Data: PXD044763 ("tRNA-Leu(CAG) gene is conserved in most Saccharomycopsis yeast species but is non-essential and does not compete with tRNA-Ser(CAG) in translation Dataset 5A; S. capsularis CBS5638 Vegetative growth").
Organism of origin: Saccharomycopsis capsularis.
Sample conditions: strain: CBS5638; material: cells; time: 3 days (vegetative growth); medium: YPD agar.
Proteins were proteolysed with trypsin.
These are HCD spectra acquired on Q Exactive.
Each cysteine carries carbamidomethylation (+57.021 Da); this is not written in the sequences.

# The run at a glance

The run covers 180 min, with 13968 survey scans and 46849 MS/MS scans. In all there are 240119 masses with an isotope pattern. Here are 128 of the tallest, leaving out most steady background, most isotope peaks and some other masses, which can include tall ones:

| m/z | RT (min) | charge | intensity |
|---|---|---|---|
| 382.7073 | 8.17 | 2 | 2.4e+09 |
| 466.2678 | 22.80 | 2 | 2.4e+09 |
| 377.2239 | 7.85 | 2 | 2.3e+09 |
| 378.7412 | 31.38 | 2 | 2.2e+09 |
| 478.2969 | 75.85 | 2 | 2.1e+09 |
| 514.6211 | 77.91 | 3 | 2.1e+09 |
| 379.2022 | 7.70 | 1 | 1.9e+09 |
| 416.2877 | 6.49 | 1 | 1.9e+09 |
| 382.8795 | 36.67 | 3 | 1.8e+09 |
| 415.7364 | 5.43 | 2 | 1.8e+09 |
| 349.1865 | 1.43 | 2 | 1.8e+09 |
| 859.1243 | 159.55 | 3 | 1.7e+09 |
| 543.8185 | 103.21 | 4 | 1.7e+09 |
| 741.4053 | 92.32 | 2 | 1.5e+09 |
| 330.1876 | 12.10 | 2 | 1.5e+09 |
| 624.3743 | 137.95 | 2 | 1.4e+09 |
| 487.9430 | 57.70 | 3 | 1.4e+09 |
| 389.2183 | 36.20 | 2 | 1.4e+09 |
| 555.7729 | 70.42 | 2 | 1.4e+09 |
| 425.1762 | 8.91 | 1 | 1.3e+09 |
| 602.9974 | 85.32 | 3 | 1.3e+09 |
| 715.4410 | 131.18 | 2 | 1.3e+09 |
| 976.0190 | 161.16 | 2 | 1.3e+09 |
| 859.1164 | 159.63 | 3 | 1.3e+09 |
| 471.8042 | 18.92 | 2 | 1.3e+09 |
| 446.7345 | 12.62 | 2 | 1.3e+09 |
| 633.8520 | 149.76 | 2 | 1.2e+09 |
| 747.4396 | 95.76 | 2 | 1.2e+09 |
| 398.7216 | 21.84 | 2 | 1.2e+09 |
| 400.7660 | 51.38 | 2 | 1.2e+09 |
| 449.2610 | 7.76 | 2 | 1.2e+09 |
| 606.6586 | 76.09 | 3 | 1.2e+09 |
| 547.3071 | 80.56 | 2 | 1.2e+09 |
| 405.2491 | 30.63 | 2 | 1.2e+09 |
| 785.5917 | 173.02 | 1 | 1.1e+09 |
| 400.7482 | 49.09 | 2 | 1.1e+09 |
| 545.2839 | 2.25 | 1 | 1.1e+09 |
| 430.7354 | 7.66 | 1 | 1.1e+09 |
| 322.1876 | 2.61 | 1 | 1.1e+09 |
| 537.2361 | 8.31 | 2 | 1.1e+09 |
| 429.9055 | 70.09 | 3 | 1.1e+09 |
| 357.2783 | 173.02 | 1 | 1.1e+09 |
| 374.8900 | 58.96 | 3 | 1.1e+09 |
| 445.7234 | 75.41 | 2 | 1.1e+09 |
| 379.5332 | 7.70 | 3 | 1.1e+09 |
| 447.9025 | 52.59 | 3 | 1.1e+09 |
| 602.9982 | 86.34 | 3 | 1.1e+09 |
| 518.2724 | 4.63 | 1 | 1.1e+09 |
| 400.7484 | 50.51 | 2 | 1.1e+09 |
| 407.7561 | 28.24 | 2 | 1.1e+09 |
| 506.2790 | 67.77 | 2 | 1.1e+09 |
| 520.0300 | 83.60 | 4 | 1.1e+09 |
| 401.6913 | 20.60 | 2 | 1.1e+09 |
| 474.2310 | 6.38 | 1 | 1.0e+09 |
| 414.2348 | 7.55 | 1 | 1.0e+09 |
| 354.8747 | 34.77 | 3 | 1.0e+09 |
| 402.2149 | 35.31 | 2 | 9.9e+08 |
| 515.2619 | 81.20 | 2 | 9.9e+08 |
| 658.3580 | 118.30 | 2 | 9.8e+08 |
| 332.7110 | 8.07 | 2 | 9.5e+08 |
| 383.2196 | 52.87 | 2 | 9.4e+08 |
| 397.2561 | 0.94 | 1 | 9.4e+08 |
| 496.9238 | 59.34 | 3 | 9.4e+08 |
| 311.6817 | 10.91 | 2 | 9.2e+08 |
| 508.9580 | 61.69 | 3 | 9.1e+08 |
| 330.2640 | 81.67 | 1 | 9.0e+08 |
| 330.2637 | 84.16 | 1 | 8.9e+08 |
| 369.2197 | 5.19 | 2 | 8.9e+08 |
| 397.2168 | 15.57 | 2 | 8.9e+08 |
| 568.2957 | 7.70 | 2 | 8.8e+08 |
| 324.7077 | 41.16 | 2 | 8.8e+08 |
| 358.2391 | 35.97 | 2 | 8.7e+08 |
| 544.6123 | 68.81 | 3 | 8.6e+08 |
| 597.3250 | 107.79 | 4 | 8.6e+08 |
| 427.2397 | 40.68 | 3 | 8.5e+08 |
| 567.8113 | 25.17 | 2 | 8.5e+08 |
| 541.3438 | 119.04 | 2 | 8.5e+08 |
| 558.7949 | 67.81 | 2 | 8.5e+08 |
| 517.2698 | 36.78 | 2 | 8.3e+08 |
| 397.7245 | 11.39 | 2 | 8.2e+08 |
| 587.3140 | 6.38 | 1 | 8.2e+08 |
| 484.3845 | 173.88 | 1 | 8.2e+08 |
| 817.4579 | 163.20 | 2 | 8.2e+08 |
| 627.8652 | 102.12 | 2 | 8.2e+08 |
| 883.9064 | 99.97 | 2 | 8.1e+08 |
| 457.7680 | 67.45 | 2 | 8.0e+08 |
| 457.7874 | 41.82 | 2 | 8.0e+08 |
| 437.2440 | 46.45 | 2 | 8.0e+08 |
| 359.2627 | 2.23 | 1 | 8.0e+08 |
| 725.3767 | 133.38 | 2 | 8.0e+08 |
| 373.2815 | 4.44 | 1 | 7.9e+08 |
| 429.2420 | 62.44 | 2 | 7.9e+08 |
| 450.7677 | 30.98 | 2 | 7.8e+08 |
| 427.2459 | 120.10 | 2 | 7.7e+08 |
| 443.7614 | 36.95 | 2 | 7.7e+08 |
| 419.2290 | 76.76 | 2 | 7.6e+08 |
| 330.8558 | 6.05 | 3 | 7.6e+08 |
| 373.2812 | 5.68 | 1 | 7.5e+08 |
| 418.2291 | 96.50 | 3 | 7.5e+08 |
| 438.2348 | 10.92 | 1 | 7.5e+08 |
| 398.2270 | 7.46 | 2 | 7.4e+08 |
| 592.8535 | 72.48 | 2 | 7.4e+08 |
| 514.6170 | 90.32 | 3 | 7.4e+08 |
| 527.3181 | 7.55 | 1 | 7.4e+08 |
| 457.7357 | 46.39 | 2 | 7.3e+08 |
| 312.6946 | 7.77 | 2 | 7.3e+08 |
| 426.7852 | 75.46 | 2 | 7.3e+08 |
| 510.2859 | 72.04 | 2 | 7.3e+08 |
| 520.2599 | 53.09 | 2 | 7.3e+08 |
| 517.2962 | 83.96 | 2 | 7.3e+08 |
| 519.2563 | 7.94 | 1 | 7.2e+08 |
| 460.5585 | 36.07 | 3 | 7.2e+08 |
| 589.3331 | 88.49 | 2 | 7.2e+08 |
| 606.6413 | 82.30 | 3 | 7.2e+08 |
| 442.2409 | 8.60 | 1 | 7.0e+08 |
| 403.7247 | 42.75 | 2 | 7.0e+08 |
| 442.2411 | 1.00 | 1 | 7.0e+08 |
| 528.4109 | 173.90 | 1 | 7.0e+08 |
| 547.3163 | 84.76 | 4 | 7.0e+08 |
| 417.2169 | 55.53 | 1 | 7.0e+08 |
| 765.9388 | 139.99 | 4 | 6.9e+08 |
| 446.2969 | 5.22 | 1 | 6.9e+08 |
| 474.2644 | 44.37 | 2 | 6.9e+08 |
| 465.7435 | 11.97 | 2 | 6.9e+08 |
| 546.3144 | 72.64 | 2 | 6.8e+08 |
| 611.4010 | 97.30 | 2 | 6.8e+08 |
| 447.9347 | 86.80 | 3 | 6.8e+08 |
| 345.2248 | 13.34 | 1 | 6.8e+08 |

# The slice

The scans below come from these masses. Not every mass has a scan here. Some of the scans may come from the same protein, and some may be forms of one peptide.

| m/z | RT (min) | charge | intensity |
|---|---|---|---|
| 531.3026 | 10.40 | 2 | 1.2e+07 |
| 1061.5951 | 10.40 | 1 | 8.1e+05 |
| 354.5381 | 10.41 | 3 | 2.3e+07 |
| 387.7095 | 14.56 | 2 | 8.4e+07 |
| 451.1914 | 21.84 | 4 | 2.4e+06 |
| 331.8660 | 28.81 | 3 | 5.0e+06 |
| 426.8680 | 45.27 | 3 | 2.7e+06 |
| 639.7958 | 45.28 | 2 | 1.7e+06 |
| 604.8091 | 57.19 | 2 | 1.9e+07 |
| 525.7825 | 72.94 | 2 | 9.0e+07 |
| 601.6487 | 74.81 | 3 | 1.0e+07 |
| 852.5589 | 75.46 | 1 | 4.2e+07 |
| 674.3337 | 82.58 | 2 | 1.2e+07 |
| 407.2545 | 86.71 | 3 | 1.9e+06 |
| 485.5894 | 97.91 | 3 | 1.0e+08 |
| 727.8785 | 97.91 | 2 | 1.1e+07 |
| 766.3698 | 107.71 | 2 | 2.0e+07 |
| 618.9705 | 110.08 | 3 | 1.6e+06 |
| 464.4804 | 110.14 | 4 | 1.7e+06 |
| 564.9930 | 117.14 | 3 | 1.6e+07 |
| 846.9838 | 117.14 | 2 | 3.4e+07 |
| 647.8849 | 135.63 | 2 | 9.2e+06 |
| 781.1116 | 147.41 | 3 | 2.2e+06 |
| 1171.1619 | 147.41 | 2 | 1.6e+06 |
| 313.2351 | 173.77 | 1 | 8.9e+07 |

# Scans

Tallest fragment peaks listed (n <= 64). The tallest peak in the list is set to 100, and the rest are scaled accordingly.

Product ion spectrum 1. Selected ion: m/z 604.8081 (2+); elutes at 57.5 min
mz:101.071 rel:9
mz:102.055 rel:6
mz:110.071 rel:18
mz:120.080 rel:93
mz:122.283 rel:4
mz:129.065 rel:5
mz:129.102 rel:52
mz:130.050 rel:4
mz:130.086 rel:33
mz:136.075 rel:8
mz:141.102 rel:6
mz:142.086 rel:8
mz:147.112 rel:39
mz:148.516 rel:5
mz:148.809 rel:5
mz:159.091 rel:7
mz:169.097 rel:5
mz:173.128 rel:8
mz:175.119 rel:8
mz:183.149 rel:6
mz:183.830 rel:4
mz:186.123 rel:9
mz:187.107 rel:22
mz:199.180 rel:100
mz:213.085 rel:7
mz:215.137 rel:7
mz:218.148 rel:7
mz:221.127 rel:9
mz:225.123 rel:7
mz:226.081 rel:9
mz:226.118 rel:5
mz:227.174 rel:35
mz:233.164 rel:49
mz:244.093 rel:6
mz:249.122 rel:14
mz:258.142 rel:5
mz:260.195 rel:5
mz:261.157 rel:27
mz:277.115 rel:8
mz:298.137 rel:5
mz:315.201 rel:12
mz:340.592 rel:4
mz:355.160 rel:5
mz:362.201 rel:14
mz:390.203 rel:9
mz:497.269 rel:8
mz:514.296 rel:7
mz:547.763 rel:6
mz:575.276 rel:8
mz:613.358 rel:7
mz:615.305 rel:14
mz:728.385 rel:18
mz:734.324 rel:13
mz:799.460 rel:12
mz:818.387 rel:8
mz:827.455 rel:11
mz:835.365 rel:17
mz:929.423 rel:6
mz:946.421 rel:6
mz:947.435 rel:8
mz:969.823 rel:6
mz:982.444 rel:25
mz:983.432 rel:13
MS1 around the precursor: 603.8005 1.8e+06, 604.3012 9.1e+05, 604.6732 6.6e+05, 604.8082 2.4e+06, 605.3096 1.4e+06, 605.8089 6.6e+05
Match: unassigned

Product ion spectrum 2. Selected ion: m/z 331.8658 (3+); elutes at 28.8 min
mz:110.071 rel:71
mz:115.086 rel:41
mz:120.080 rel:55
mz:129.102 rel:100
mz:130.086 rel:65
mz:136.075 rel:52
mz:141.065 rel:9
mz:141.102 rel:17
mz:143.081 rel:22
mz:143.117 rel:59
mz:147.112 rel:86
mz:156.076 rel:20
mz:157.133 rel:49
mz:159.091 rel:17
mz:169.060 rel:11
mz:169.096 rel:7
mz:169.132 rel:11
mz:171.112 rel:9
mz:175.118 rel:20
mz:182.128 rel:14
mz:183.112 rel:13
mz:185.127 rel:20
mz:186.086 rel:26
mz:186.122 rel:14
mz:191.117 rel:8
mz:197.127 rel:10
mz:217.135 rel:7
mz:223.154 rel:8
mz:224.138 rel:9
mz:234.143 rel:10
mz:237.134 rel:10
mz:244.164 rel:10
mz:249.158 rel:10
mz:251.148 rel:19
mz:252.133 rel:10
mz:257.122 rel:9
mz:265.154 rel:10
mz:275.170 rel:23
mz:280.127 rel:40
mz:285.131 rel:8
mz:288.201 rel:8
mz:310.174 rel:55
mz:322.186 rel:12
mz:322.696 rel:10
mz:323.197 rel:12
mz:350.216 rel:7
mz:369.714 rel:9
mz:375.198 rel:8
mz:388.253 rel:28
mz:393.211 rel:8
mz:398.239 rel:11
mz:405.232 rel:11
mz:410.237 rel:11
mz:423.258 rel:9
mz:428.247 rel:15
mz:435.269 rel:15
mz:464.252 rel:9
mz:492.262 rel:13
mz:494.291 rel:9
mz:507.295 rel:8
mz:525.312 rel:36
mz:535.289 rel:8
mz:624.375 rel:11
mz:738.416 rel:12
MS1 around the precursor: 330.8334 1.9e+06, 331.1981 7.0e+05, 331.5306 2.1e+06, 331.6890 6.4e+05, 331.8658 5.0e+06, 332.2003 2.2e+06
Match: LAANVHLGAK
Assignment confidence: 0.99
Source protein: Small ribosomal subunit protein uS2 (RPS0, A0AAV5QVG1, Saccharomycopsis crataegensis)
Fragment assignments: 129.102 -> y1-H2O, 147.112 -> y1, 110.071 -> immonium H, 130.086 -> y1-NH3, 157.133 -> a2, 525.312 -> y5, 388.253 -> y4, 275.170 -> y3, 185.127 -> b2, 738.416 -> y7, 405.232 -> y8++, 624.375 -> y6, 257.122 -> int. AAN, 369.714 -> y7++, 350.216 -> int. VHL

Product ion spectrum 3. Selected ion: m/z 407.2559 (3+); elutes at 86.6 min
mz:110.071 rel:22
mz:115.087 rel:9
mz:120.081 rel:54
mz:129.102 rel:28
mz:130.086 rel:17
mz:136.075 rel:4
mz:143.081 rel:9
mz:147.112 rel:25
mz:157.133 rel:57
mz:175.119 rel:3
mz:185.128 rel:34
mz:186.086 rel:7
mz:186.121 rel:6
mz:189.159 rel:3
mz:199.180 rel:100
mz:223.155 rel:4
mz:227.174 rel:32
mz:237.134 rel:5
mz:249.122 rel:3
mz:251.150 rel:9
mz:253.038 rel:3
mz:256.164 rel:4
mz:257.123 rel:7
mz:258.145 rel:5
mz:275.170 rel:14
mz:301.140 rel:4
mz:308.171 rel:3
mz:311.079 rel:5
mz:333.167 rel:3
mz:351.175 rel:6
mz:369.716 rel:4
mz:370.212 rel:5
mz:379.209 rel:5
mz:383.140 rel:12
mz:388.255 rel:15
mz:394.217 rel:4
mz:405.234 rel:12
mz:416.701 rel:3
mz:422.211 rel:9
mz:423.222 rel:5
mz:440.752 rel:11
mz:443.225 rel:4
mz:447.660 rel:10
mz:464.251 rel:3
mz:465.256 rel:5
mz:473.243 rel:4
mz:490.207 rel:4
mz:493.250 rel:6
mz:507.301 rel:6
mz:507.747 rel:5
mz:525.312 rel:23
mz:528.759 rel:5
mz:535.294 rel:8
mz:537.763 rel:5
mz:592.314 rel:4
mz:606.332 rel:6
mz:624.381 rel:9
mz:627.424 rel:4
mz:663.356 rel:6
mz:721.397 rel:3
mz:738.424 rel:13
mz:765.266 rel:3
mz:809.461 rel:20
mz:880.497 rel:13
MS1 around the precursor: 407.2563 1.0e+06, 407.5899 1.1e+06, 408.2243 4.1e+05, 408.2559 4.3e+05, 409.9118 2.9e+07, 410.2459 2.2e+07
Relative to scan 2, the neutral mass is about 226.17 Da heavier. Recurring here: scan 2's y1, y3, y4, y5, y6, y7, y7++ and y8++.
Match: LLLAANVHLGAK
Assignment confidence: 0.99
Source protein: Small ribosomal subunit protein uS2 (RPS0, A0AAV5QVG1, Saccharomycopsis crataegensis)
Fragment assignments: 199.180 -> a2, 157.133 -> int. LA-CO, 185.128 -> int. LA, 227.174 -> b2, 129.102 -> y1-H2O, 147.112 -> y1, 525.312 -> y5, 110.071 -> immonium H, 809.461 -> y8, 130.086 -> y1-NH3, 388.255 -> y4, 275.170 -> y3, 738.424 -> y7, 880.497 -> y9, 405.234 -> y8++, 440.752 -> y9++, 143.081 -> int. AA, 624.381 -> y6, 115.087 -> int. AA-CO, 251.150 -> int. HL, 422.211 -> int. ANVH, 186.086 -> int. AN, 257.123 -> int. AAN, 351.175 -> int. NVH, 379.209 -> int. HLGA, 237.134 -> int. VH, 258.145 -> y3-NH3, 369.716 -> y7++, 223.155 -> int. HL-CO, 256.164 -> int. LAA, 308.171 -> int. HLG, 721.397 -> y7-NH3

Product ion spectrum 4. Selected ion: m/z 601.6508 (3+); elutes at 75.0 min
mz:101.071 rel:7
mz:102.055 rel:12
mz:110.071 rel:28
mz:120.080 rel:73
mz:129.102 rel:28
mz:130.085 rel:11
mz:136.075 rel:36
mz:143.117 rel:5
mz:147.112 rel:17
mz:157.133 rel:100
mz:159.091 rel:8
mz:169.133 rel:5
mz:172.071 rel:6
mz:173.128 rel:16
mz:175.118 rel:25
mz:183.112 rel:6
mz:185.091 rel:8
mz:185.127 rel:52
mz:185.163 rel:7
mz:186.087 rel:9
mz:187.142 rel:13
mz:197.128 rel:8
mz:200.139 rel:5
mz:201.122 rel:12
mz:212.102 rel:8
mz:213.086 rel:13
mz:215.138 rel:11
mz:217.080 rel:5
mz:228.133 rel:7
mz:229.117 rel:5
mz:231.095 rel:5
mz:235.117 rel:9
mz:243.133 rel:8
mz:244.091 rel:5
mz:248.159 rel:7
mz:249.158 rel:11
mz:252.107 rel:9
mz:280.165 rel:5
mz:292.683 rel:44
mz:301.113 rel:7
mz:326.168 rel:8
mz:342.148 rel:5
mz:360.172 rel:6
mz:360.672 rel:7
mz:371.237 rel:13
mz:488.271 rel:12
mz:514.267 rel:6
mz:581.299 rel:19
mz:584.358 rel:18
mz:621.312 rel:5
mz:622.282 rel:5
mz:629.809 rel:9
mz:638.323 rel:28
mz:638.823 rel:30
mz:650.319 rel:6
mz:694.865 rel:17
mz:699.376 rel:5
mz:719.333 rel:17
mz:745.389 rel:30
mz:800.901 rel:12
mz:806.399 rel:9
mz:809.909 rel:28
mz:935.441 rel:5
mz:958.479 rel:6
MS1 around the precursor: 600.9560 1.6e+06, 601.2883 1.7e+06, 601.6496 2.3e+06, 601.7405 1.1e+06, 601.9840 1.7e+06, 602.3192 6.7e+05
Match: ALETLNGEYLDGRPVR
Assignment confidence: 0.99
Source protein: Nsr1 protein (DASC09_047680, A0AAV5QRA1, Saccharomycopsis crataegensis)
Fragment assignments: 157.133 -> a2, 185.127 -> b2, 292.683 -> y5++, 136.075 -> immonium Y, 745.389 -> y13++, 638.823 -> y11++ isotope, 638.323 -> y11++, 809.909 -> y14++, 175.118 -> y1, 581.299 -> y10++, 584.358 -> y5, 694.865 -> y12++, 187.142 -> int. TL-CO, 371.237 -> y3, 213.086 -> int. ET-H2O, 102.055 -> immonium E, 488.271 -> y8++, 201.122 -> int. LD-CO, 800.901 -> y14-H2O++, 215.138 -> int. TL, 629.809 -> y11-NH3++, 806.399 -> b15-NH3++, 197.128 -> int. PV, 243.133 -> int. LE, 301.113 -> int. NGE, 228.133 -> int. LN, 172.071 -> int. NG, 169.133 -> int. PV-CO, 231.095 -> int. ET, 200.139 -> int. LN-CO, 229.117 -> int. LD

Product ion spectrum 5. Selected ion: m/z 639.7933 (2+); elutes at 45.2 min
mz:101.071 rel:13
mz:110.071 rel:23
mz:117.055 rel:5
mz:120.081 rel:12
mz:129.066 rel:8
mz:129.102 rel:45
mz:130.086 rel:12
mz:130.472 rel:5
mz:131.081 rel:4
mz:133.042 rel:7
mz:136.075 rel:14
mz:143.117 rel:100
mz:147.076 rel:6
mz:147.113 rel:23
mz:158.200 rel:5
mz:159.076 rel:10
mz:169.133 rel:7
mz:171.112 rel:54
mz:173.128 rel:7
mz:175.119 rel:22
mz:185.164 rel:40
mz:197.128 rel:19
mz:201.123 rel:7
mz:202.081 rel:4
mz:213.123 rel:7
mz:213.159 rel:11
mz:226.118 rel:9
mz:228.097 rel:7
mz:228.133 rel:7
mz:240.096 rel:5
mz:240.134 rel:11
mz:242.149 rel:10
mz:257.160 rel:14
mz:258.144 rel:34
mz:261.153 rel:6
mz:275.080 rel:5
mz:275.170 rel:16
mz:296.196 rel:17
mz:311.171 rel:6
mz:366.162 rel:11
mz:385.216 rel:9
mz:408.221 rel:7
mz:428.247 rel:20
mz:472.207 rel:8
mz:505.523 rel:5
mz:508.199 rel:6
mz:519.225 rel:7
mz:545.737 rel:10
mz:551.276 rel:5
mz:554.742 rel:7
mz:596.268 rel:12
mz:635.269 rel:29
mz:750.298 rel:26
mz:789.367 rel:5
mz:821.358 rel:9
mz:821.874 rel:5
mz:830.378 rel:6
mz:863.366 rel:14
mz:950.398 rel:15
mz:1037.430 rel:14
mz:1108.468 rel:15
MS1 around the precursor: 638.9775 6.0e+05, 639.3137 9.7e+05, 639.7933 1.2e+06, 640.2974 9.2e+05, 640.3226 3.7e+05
Match: GIASSLDYCHR
Assignment confidence: 0.90
Source protein: non-specific serine/threonine protein kinase (DASC09_007190, A0AAV5QFE8, Saccharomycopsis crataegensis)
Fragment assignments: 143.117 -> a2, 171.112 -> b2, 635.269 -> y4, 750.298 -> y5, 110.071 -> immonium H, 175.119 -> y1, 950.398 -> y7, 1108.468 -> y9, 1037.430 -> y8, 863.366 -> y6, 136.075 -> immonium Y, 242.149 -> b3, 545.737 -> y9-H2O++, 159.076 -> int. AS, 472.207 -> y3, 201.123 -> int. SL, 133.042 -> immonium C(cam), 519.225 -> y8++, 173.128 -> int. SL-CO, 554.742 -> y9++, 311.171 -> b4-H2O, 789.367 -> b8-H2O, 131.081 -> int. AS-CO

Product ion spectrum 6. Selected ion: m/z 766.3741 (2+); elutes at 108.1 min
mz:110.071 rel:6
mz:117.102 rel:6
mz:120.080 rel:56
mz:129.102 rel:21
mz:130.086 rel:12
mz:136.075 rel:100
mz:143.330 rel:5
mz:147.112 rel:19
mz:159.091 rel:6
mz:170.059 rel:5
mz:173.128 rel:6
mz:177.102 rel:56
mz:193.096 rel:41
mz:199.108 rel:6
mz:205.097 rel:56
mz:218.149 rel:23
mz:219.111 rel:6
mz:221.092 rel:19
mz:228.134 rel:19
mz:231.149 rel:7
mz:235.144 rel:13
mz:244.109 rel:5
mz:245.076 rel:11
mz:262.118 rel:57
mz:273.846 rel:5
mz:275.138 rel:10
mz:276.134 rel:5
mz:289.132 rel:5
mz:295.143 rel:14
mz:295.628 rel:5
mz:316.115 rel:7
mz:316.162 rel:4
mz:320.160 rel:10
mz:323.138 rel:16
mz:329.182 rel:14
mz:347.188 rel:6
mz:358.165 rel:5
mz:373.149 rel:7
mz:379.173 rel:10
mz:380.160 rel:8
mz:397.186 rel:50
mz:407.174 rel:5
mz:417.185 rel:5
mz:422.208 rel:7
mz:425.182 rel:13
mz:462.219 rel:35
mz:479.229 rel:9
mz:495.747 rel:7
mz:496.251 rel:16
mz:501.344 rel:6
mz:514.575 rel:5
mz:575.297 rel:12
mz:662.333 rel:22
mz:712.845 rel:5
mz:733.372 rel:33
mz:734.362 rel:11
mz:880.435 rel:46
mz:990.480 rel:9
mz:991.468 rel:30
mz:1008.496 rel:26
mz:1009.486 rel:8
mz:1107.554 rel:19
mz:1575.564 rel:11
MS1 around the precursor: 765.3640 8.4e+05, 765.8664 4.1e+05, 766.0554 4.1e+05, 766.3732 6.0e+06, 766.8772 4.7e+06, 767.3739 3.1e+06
Match: unassigned

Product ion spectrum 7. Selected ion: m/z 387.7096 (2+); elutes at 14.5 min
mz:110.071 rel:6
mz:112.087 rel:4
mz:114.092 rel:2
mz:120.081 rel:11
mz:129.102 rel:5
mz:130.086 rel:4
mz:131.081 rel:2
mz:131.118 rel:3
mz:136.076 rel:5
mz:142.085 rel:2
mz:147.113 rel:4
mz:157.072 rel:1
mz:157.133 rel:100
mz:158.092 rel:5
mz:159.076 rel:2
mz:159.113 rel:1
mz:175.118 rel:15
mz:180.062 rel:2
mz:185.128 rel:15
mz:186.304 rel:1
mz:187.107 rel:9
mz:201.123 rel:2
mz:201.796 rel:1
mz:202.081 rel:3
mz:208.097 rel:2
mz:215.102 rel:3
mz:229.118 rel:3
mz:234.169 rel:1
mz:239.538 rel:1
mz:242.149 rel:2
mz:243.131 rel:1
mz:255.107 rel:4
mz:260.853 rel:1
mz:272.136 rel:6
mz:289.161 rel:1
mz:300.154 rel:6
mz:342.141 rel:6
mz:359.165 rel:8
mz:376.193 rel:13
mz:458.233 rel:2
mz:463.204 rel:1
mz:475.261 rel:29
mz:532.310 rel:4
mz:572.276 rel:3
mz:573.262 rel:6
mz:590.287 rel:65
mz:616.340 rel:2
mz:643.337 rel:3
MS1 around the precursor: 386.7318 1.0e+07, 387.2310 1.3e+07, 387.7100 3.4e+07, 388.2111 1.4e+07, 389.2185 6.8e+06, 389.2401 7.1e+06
Match: AIDVSNR
Assignment confidence: 0.85
Source protein: Aldehyde dehydrogenase 5, mitochondrial (DASC09_041190, A0AAV5QQU9, Saccharomycopsis crataegensis)
Fragment assignments: 157.133 -> a2, 590.287 -> y5, 475.261 -> y4, 185.128 -> b2, 175.118 -> y1, 376.193 -> y3, 187.107 -> int. VS, 359.165 -> y3-NH3, 300.154 -> b3, 272.136 -> y2-NH3, 573.262 -> y5-NH3, 158.092 -> y1-NH3, 112.087 -> immonium R-NH3, 215.102 -> int. DV, 572.276 -> y5-H2O, 202.081 -> int. SN, 229.118 -> int. ID, 201.123 -> int. ID-CO, 458.233 -> y4-NH3, 289.161 -> y2, 159.113 -> int. VS-CO

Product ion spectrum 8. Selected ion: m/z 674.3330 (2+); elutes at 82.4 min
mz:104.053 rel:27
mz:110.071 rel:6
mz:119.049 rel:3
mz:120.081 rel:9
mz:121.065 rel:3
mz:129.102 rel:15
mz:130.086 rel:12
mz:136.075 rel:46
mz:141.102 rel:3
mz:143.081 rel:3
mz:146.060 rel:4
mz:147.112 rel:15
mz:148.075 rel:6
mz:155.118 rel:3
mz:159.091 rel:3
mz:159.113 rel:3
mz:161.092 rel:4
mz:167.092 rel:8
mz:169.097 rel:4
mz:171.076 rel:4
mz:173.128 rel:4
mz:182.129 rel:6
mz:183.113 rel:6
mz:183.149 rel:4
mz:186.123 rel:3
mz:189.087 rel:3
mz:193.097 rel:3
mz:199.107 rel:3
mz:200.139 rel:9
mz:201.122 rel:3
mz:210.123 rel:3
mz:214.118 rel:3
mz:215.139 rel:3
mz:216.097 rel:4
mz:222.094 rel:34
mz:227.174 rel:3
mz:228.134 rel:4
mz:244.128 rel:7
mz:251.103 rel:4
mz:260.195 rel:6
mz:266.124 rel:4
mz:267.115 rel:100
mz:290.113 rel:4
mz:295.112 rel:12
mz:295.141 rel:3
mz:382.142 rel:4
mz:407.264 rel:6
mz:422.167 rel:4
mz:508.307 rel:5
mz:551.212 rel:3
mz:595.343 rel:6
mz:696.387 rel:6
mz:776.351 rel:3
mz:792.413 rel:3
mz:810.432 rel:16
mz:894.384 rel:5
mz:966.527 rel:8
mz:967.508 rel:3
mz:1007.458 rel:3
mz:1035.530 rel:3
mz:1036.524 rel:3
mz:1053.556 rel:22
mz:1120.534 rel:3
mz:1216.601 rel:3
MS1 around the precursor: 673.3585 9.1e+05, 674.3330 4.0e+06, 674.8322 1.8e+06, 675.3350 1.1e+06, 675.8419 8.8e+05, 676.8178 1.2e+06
Match: MYSGVNTSTFLK
Assignment confidence: 0.99
Source protein: Histidine biosynthesis trifunctional protein (DASC09_061790, A0AAV5QXK7, Saccharomycopsis crataegensis)
Fragment assignments: 267.115 -> a2, 136.075 -> immonium Y, 104.053 -> immonium M, 1053.556 -> y10, 810.432 -> y7, 129.102 -> y1-H2O, 147.112 -> y1, 130.086 -> y1-NH3, 295.112 -> b2, 120.081 -> immonium F, 966.527 -> y9, 244.128 -> int. SGV, 595.343 -> y5, 260.195 -> y2, 407.264 -> y3, 696.387 -> y6, 508.307 -> y4, 171.076 -> int. TS-H2O, 382.142 -> b3, 216.097 -> int. NT, 251.103 -> int. YS, 161.092 -> int. TS-CO, 214.118 -> int. VN, 1216.601 -> y11, 189.087 -> int. TS, 1036.524 -> y10-NH3, 1035.530 -> y10-H2O, 792.413 -> y7-H2O, 186.123 -> int. VN-CO

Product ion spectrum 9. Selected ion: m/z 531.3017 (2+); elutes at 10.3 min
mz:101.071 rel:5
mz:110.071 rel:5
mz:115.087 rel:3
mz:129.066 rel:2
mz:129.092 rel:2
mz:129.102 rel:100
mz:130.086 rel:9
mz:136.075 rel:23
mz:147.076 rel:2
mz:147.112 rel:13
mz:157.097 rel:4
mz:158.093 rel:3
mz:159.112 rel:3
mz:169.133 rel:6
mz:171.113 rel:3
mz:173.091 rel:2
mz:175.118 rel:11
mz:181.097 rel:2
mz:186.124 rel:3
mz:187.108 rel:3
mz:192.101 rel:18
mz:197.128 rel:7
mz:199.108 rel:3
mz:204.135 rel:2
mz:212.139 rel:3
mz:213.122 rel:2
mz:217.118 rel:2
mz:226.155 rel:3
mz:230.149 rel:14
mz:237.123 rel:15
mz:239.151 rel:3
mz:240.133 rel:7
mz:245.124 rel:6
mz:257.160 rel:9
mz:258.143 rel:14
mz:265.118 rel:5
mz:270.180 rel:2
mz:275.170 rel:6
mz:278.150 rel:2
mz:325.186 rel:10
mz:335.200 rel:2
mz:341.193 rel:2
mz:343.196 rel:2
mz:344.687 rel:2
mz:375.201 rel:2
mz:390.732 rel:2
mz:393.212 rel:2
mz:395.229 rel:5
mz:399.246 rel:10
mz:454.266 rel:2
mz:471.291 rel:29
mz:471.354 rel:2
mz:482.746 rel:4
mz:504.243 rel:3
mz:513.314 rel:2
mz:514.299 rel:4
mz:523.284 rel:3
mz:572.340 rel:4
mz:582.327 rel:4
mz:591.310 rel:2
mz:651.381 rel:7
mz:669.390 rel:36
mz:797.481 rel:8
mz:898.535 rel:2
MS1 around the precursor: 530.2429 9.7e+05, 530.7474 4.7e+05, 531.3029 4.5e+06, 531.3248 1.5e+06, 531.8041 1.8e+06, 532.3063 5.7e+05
Match: YTKPTPVQK
Assignment confidence: 0.99
Source protein: RNA helicase (DASC09_000610, A0AAV5QD93, Saccharomycopsis crataegensis)
Fragment assignments: 129.102 -> y1-H2O, 669.390 -> y6, 471.291 -> y4, 136.075 -> immonium Y, 237.123 -> a2, 230.149 -> int. TK, 258.143 -> y2-NH3, 147.112 -> y1, 399.246 -> y7++, 325.186 -> int. PVQ, 130.086 -> y1-NH3, 257.160 -> y2-H2O, 797.481 -> y7, 651.381 -> y6-H2O, 197.128 -> int. PV, 169.133 -> int. PV-CO, 275.170 -> y2, 265.118 -> b2, 101.071 -> immonium Q, 395.229 -> int. PTPV, 572.340 -> y5, 212.139 -> int. TK-H2O, 199.108 -> int. PT, 226.155 -> int. KP, 171.113 -> int. PT-CO, 523.284 -> int. PTPVQ, 375.201 -> b3-H2O, 393.212 -> b3, 335.200 -> y6++, 454.266 -> y4-NH3, 591.310 -> b5, 898.535 -> y8, 390.732 -> y7-NH3++, 181.097 -> int. PT-H2O, 344.687 -> b6++

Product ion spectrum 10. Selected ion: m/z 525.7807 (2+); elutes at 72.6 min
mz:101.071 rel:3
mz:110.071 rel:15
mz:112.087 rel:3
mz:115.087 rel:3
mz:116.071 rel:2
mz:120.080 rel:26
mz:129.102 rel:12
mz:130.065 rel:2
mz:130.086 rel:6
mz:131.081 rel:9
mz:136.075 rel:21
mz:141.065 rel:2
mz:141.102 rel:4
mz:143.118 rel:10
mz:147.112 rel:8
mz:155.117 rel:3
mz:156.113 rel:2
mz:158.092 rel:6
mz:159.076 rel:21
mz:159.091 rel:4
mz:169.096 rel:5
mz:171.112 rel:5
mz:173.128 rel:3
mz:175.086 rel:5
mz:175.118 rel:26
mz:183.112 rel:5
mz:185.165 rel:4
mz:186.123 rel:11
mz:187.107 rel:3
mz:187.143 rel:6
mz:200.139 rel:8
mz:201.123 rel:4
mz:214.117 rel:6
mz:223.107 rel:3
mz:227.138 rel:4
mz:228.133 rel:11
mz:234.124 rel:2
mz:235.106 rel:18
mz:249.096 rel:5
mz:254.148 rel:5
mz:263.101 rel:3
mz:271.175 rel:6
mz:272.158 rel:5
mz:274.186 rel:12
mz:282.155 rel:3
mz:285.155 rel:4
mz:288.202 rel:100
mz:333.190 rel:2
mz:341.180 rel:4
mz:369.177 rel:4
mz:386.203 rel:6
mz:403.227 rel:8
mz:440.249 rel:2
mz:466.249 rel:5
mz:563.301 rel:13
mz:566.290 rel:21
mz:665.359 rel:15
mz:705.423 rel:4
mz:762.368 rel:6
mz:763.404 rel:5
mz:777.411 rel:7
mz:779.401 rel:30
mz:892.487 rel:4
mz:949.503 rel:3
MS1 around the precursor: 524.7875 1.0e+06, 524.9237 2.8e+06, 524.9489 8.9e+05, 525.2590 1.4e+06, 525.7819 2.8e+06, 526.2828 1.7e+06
Match: TGLNVYDIR
Assignment confidence: 0.99
Source protein: Carboxypeptidase (DASC09_019470, A0AAV5QJ30, Saccharomycopsis crataegensis)
Fragment assignments: 288.202 -> y2, 779.401 -> y6, 175.118 -> y1, 136.075 -> immonium Y, 159.076 -> b2, 566.290 -> y4, 665.359 -> y5, 228.133 -> int. LN, 186.123 -> int. NV-CO, 143.118 -> int. GL-CO, 131.081 -> a2, 403.227 -> y3, 200.139 -> int. LN-CO, 386.203 -> b4, 271.175 -> y2-NH3, 762.368 -> y6-NH3, 214.117 -> int. NV, 158.092 -> y1-NH3, 466.249 -> y8-H2O++, 272.158 -> b3, 171.112 -> int. GL, 254.148 -> b3-H2O, 892.487 -> y7, 369.177 -> b4-NH3, 285.155 -> int. GLN, 949.503 -> y8, 112.087 -> immonium R-NH3, 141.065 -> b2-H2O

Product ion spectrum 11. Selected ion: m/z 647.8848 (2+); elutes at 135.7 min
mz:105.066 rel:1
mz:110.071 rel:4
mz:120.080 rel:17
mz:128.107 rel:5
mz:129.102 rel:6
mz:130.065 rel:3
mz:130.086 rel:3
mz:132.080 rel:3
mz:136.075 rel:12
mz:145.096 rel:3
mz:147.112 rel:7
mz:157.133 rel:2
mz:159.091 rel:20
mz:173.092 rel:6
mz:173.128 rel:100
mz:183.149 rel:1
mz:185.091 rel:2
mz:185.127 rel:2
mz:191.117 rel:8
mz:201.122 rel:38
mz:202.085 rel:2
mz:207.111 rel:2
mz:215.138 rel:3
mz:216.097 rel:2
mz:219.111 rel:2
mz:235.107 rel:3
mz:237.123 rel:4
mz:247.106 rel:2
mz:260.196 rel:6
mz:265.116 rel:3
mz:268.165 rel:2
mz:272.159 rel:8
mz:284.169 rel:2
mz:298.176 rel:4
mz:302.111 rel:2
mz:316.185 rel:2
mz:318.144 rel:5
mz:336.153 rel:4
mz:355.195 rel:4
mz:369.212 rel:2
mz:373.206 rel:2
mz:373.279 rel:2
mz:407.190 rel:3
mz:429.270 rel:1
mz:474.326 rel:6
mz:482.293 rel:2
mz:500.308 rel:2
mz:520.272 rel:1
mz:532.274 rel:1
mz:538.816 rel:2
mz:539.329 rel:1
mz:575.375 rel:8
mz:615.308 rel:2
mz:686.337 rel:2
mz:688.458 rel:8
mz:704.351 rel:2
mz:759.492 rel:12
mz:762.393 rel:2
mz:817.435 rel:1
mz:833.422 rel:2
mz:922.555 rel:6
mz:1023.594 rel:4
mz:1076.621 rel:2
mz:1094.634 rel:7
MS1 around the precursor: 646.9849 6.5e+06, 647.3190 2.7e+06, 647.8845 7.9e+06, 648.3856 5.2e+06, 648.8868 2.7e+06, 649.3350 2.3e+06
Match: SIATYAITTLLK
Assignment confidence: 0.99
Source protein: Coatomer subunit gamma (DASC09_059120, A0AAV5QUP4, Saccharomycopsis crataegensis)
Fragment assignments: 173.128 -> a2, 201.122 -> b2, 136.075 -> immonium Y, 759.492 -> y7, 575.375 -> y5, 688.458 -> y6, 272.159 -> b3, 147.112 -> y1, 1094.634 -> y10, 173.092 -> int. AT, 129.102 -> y1-H2O, 260.196 -> y2, 474.326 -> y4, 922.555 -> y8, 318.144 -> int. ATY-H2O, 298.176 -> int. ITT-H2O, 355.195 -> b4-H2O, 237.123 -> int. TY-CO, 1023.594 -> y9, 336.153 -> int. ATY, 130.086 -> y1-NH3, 407.190 -> int. ATYA, 235.107 -> int. YA, 145.096 -> int. AT-CO, 265.116 -> int. TY, 215.138 -> int. IT, 373.279 -> y3, 538.816 -> y10-H2O++, 316.185 -> int. ITT, 373.206 -> b4, 1076.621 -> y10-H2O, 247.106 -> int. TY-H2O, 207.111 -> int. YA-CO, 185.127 -> int. IA, 157.133 -> int. IA-CO, 429.270 -> int. ITTL

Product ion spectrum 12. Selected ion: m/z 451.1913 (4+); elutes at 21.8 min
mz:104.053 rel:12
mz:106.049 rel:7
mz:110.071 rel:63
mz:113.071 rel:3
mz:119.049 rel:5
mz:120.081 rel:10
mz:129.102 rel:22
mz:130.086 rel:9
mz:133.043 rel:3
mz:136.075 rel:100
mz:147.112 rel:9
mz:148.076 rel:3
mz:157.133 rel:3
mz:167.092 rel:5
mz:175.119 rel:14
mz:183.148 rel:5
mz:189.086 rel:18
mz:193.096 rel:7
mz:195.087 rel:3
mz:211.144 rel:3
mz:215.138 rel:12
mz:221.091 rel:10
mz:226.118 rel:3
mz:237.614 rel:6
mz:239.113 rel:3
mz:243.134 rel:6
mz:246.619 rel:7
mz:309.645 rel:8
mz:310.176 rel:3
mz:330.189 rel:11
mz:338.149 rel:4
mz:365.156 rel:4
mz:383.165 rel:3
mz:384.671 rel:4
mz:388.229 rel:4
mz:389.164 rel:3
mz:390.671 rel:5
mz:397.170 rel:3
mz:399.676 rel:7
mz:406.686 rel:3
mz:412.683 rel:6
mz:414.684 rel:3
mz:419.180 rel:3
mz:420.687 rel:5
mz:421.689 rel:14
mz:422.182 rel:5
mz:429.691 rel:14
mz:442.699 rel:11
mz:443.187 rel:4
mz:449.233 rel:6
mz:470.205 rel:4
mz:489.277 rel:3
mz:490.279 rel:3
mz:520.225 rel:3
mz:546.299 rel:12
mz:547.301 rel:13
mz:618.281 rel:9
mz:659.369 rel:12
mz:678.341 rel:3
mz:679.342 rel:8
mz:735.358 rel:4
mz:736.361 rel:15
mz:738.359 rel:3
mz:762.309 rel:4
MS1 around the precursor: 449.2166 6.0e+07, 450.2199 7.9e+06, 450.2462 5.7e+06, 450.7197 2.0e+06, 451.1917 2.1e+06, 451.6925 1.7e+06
Match: HTGSHYYGHYECYK
Assignment confidence: 0.99
Source protein: Ubiquitin-specific protease (DASC09_061110, A0AAV5QV43, Saccharomycopsis crataegensis)
Fragment assignments: 136.075 -> immonium Y, 110.071 -> immonium H, 129.102 -> y1-H2O, 147.112 -> y1, 130.086 -> y1-NH3, 443.187 -> b8-H2O++, 762.309 -> y5, 365.156 -> b4-H2O, 470.205 -> y3, 239.113 -> b2, 520.225 -> b5, 383.165 -> b4, 310.176 -> y2, 133.043 -> immonium C(cam)

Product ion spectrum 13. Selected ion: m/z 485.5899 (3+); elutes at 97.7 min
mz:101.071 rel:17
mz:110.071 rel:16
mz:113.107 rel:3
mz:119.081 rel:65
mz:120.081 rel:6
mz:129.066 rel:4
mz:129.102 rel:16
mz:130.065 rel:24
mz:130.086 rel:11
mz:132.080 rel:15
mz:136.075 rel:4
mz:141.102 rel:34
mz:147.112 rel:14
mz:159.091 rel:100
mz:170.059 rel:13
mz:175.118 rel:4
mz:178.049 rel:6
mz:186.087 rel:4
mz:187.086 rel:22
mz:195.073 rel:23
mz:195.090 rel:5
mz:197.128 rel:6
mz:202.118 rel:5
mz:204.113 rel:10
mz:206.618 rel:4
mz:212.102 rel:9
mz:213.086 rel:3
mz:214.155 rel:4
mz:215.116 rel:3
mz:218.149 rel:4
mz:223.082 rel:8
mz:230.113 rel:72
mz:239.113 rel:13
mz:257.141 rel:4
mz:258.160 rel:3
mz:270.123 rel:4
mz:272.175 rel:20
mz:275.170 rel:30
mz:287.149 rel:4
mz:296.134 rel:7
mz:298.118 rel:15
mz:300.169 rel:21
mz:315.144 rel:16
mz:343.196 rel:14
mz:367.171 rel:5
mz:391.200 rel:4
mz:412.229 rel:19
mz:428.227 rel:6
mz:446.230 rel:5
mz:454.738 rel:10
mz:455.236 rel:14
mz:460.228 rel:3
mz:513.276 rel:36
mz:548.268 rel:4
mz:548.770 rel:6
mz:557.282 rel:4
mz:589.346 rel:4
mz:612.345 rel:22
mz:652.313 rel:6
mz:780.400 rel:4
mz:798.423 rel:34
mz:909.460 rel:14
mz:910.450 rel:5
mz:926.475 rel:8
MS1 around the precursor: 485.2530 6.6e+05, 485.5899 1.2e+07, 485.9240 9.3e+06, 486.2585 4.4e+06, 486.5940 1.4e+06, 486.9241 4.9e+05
Match: TQLWQWVTHGAK
Assignment confidence: 0.99
Source protein: malate synthase (DASC09_059670, A0AAV5QUM3, Saccharomycopsis crataegensis)
Fragment assignments: 159.091 -> immonium W, 230.113 -> b2, 513.276 -> y5, 798.423 -> y7, 275.170 -> y3, 612.345 -> y6, 300.169 -> int. LW, 272.175 -> int. LW-CO, 412.229 -> y4, 101.071 -> immonium Q, 110.071 -> immonium H, 129.102 -> y1-H2O, 315.144 -> int. WQ, 147.112 -> y1, 343.196 -> b3, 455.236 -> y8-NH3++, 909.460 -> y8-NH3, 239.113 -> int. TH, 130.086 -> y1-NH3, 454.738 -> y8-H2O++, 212.102 -> b2-H2O, 926.475 -> y8, 296.134 -> int. THG, 548.770 -> y9-NH3++ isotope, 428.227 -> int. QLW, 367.171 -> int. THGA, 202.118 -> a2, 548.268 -> y9-NH3++, 391.200 -> y7-NH3++, 129.066 -> int. GA, 287.149 -> int. WQ-CO, 206.618 -> y4++, 218.149 -> y2, 257.141 -> y5++, 213.086 -> b2-NH3

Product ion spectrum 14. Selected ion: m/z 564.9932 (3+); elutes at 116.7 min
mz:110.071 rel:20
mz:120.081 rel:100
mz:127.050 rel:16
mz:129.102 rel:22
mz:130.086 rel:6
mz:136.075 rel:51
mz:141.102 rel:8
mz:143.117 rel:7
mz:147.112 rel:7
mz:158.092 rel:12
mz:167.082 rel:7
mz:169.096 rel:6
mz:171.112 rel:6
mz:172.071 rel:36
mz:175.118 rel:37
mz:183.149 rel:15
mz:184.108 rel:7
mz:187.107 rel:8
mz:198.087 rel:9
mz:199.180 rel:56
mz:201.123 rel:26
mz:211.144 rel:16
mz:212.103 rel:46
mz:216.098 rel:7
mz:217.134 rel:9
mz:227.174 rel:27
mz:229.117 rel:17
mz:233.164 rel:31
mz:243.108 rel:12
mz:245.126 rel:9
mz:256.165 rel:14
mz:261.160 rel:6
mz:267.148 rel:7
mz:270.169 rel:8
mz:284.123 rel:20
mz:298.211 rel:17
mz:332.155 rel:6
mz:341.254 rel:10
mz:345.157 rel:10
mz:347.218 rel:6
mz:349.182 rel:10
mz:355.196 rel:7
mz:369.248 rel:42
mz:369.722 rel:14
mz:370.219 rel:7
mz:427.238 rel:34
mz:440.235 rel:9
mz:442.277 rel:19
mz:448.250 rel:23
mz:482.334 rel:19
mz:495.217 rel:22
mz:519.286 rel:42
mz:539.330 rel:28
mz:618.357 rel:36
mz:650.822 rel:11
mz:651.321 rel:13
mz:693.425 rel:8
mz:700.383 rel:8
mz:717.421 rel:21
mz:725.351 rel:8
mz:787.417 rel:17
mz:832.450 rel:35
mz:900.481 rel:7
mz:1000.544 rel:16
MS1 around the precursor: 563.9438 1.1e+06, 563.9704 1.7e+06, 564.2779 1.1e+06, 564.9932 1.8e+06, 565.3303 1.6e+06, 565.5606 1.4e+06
Match: IIAAIPNPADVVAVSSR
Assignment confidence: 0.99
Source protein: Small ribosomal subunit protein uS2 (RPS0, A0AAV5QVG1, Saccharomycopsis crataegensis)
Fragment assignments: 199.180 -> a2, 519.286 -> y5, 369.248 -> b4, 175.118 -> y1, 618.357 -> y6, 832.450 -> y8, 227.174 -> b2, 448.250 -> y4, 495.217 -> int. PNPAD, 717.421 -> y7, 284.123 -> int. PAD, 482.334 -> b5, 298.211 -> b3, 1000.544 -> y10, 256.165 -> int. IAA, 158.092 -> y1-NH3, 349.182 -> y3, 341.254 -> a4, 245.126 -> y2-NH3, 693.425 -> b7, 332.155 -> y3-NH3

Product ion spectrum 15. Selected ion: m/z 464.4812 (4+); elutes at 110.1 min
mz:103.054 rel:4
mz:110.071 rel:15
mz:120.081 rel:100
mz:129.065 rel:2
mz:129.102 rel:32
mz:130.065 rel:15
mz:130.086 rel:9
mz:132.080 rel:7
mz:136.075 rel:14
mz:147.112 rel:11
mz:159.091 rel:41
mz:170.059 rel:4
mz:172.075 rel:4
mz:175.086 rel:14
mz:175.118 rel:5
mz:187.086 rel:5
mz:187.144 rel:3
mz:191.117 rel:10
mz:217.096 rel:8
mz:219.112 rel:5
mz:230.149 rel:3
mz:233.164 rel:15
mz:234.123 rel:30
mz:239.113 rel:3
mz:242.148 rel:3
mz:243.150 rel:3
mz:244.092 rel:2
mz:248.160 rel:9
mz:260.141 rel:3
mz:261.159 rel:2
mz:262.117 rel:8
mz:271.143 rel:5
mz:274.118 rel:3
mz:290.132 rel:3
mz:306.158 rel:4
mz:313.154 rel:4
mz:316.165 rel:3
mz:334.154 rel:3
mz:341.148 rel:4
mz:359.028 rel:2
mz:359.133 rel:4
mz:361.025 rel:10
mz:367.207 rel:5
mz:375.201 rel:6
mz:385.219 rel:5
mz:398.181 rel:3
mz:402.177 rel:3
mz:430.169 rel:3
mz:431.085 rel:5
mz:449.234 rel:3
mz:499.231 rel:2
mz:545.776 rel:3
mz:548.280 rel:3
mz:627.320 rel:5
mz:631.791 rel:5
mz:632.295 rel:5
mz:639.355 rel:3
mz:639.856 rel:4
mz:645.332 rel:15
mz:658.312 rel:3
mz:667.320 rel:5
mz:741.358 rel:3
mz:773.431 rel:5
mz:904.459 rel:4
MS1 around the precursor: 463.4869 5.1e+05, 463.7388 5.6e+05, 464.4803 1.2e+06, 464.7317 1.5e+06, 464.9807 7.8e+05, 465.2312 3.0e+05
Match: NFLFAGDWMKPYHTK
Assignment confidence: 0.99
Source protein: Carboxypeptidase (DASC09_019470, A0AAV5QJ30, Saccharomycopsis crataegensis)
Fragment assignments: 120.081 -> immonium F, 159.091 -> immonium W, 129.102 -> y1-H2O, 234.123 -> a2, 645.332 -> y5, 110.071 -> immonium H, 233.164 -> int. FL-CO, 136.075 -> immonium Y, 147.112 -> y1, 191.117 -> int. FA-CO, 248.160 -> y2, 130.086 -> y1-NH3, 262.117 -> b2, 375.201 -> b3, 367.207 -> y3-H2O, 385.219 -> y3, 667.320 -> y11++, 627.320 -> y5-H2O, 773.431 -> y6, 219.112 -> int. FA, 359.133 -> int. GDW, 904.459 -> y7, 658.312 -> y11-H2O++, 430.169 -> int. AGDW, 398.181 -> int. PYH, 545.776 -> y8++, 239.113 -> int. HT, 260.141 -> int. MK, 230.149 -> y2-H2O, 402.177 -> int. YHT, 548.280 -> y4, 244.092 -> int. AGD, 499.231 -> int. PYHT, 261.159 -> int. FL, 129.065 -> int. AG

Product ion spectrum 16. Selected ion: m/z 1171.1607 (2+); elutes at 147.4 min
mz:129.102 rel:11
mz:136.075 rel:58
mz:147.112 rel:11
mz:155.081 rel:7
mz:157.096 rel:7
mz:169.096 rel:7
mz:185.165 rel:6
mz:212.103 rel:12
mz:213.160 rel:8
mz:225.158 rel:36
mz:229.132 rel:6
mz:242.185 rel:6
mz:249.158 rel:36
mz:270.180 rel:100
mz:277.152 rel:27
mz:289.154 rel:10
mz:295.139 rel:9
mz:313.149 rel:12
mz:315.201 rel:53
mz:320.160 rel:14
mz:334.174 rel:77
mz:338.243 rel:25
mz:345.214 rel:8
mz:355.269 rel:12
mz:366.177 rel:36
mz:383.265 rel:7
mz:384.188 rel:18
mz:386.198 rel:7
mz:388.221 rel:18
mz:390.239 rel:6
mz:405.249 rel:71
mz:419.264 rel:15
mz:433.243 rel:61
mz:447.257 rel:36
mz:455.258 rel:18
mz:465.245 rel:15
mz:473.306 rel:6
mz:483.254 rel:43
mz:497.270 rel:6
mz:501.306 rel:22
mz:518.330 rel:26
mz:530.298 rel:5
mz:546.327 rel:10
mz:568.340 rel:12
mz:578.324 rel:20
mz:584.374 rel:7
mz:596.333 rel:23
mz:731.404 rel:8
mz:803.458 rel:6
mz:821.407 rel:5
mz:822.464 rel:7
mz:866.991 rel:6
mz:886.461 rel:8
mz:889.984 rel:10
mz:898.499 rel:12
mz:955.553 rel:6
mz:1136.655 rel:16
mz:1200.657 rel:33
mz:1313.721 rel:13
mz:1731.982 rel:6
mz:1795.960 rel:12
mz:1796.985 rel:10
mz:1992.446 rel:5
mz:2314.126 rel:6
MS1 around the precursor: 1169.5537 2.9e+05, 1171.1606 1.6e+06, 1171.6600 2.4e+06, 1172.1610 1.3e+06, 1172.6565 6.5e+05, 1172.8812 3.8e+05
Match: VGLYIPGGTAVLPSTALM(ox)LGVPAK
Assignment confidence: 0.90
Source protein: Histidine biosynthesis trifunctional protein (DASC09_061790, A0AAV5QXK7, Saccharomycopsis crataegensis)
Fragment assignments: 270.180 -> b3, 334.174 -> int. GLY, 405.249 -> a4, 433.243 -> b4, 136.075 -> immonium Y, 315.201 -> y3, 483.254 -> int. PGGTAV, 447.257 -> int. GLYI, 1200.657 -> y12, 518.330 -> a5, 384.188 -> int. PGGTA, 1136.655 -> y12-CH4SO, 898.499 -> y19++, 212.103 -> int. PGG, 313.149 -> int. PGGT, 129.102 -> a2, 147.112 -> y1, 546.327 -> b5, 889.984 -> y19-NH3++, 731.404 -> y7, 157.096 -> b2, 584.374 -> y6, 1731.982 -> y19-CH4SO, 242.185 -> a3, 390.239 -> int. LYI

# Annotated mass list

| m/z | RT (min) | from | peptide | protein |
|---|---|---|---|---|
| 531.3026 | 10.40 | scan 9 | YTKPTPVQK | RNA helicase (A0AAV5QD93) |
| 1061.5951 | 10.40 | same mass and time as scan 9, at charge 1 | YTKPTPVQK | RNA helicase (A0AAV5QD93) |
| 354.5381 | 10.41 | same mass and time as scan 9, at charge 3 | YTKPTPVQK | RNA helicase (A0AAV5QD93) |
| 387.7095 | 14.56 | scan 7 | AIDVSNR | Aldehyde dehydrogenase 5, mitochondrial (A0AAV5QQU9) |
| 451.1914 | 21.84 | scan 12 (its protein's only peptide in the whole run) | HTGSHYYGHYECYK | Ubiquitin-specific protease (A0AAV5QV43) (rests on one peptide) |
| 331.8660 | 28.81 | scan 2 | LAANVHLGAK | RPS0 |
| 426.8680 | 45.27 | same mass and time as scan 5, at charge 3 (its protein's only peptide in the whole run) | GIASSLDYCHR | non-specific serine/threonine protein kinase (A0AAV5QFE8) (rests on one peptide) |
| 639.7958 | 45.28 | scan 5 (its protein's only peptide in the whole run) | GIASSLDYCHR | non-specific serine/threonine protein kinase (A0AAV5QFE8) (rests on one peptide) |
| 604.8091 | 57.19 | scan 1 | unknown | - |
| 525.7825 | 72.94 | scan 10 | TGLNVYDIR | Carboxypeptidase (A0AAV5QJ30) |
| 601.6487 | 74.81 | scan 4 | ALETLNGEYLDGRPVR | Nsr1 protein (A0AAV5QRA1) |
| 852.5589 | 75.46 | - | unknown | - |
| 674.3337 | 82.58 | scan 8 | MYSGVNTSTFLK | Histidine biosynthesis trifunctional protein (A0AAV5QXK7) |
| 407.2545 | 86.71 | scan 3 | LLLAANVHLGAK | RPS0 |
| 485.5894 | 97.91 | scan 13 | TQLWQWVTHGAK | malate synthase (A0AAV5QUM3) |
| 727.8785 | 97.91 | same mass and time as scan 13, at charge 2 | TQLWQWVTHGAK | malate synthase (A0AAV5QUM3) |
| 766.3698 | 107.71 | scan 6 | unknown | - |
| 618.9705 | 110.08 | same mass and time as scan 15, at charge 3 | NFLFAGDWMKPYHTK | Carboxypeptidase (A0AAV5QJ30) |
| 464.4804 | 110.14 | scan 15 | NFLFAGDWMKPYHTK | Carboxypeptidase (A0AAV5QJ30) |
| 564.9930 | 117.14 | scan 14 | IIAAIPNPADVVAVSSR | RPS0 |
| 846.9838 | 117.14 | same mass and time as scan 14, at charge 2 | IIAAIPNPADVVAVSSR | RPS0 |
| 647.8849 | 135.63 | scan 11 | SIATYAITTLLK | Coatomer subunit gamma (A0AAV5QUP4) |
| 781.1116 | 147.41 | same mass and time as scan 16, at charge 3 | VGLYIPGGTAVLPSTALM(ox)LGVPAK | Histidine biosynthesis trifunctional protein (A0AAV5QXK7) |
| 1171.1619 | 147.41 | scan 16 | VGLYIPGGTAVLPSTALM(ox)LGVPAK | Histidine biosynthesis trifunctional protein (A0AAV5QXK7) |
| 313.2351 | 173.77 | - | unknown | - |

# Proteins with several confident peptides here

- Scans 2, 3 and 14: 3 peptides of Small ribosomal subunit protein uS2 (RPS0, A0AAV5QVG1, Saccharomycopsis crataegensis). These scans cover residues 16-27 and 63-79 of its 267 residues.
- Scans 8 and 16: 2 peptides of Histidine biosynthesis trifunctional protein (DASC09_061790, A0AAV5QXK7, Saccharomycopsis crataegensis). These scans cover residues 529-552 and 786-797 of its 842 residues.
- Scans 10 and 15: 2 peptides of Carboxypeptidase (DASC09_019470, A0AAV5QJ30, Saccharomycopsis crataegensis). These scans cover residues 373-381 and 430-444 of its 548 residues.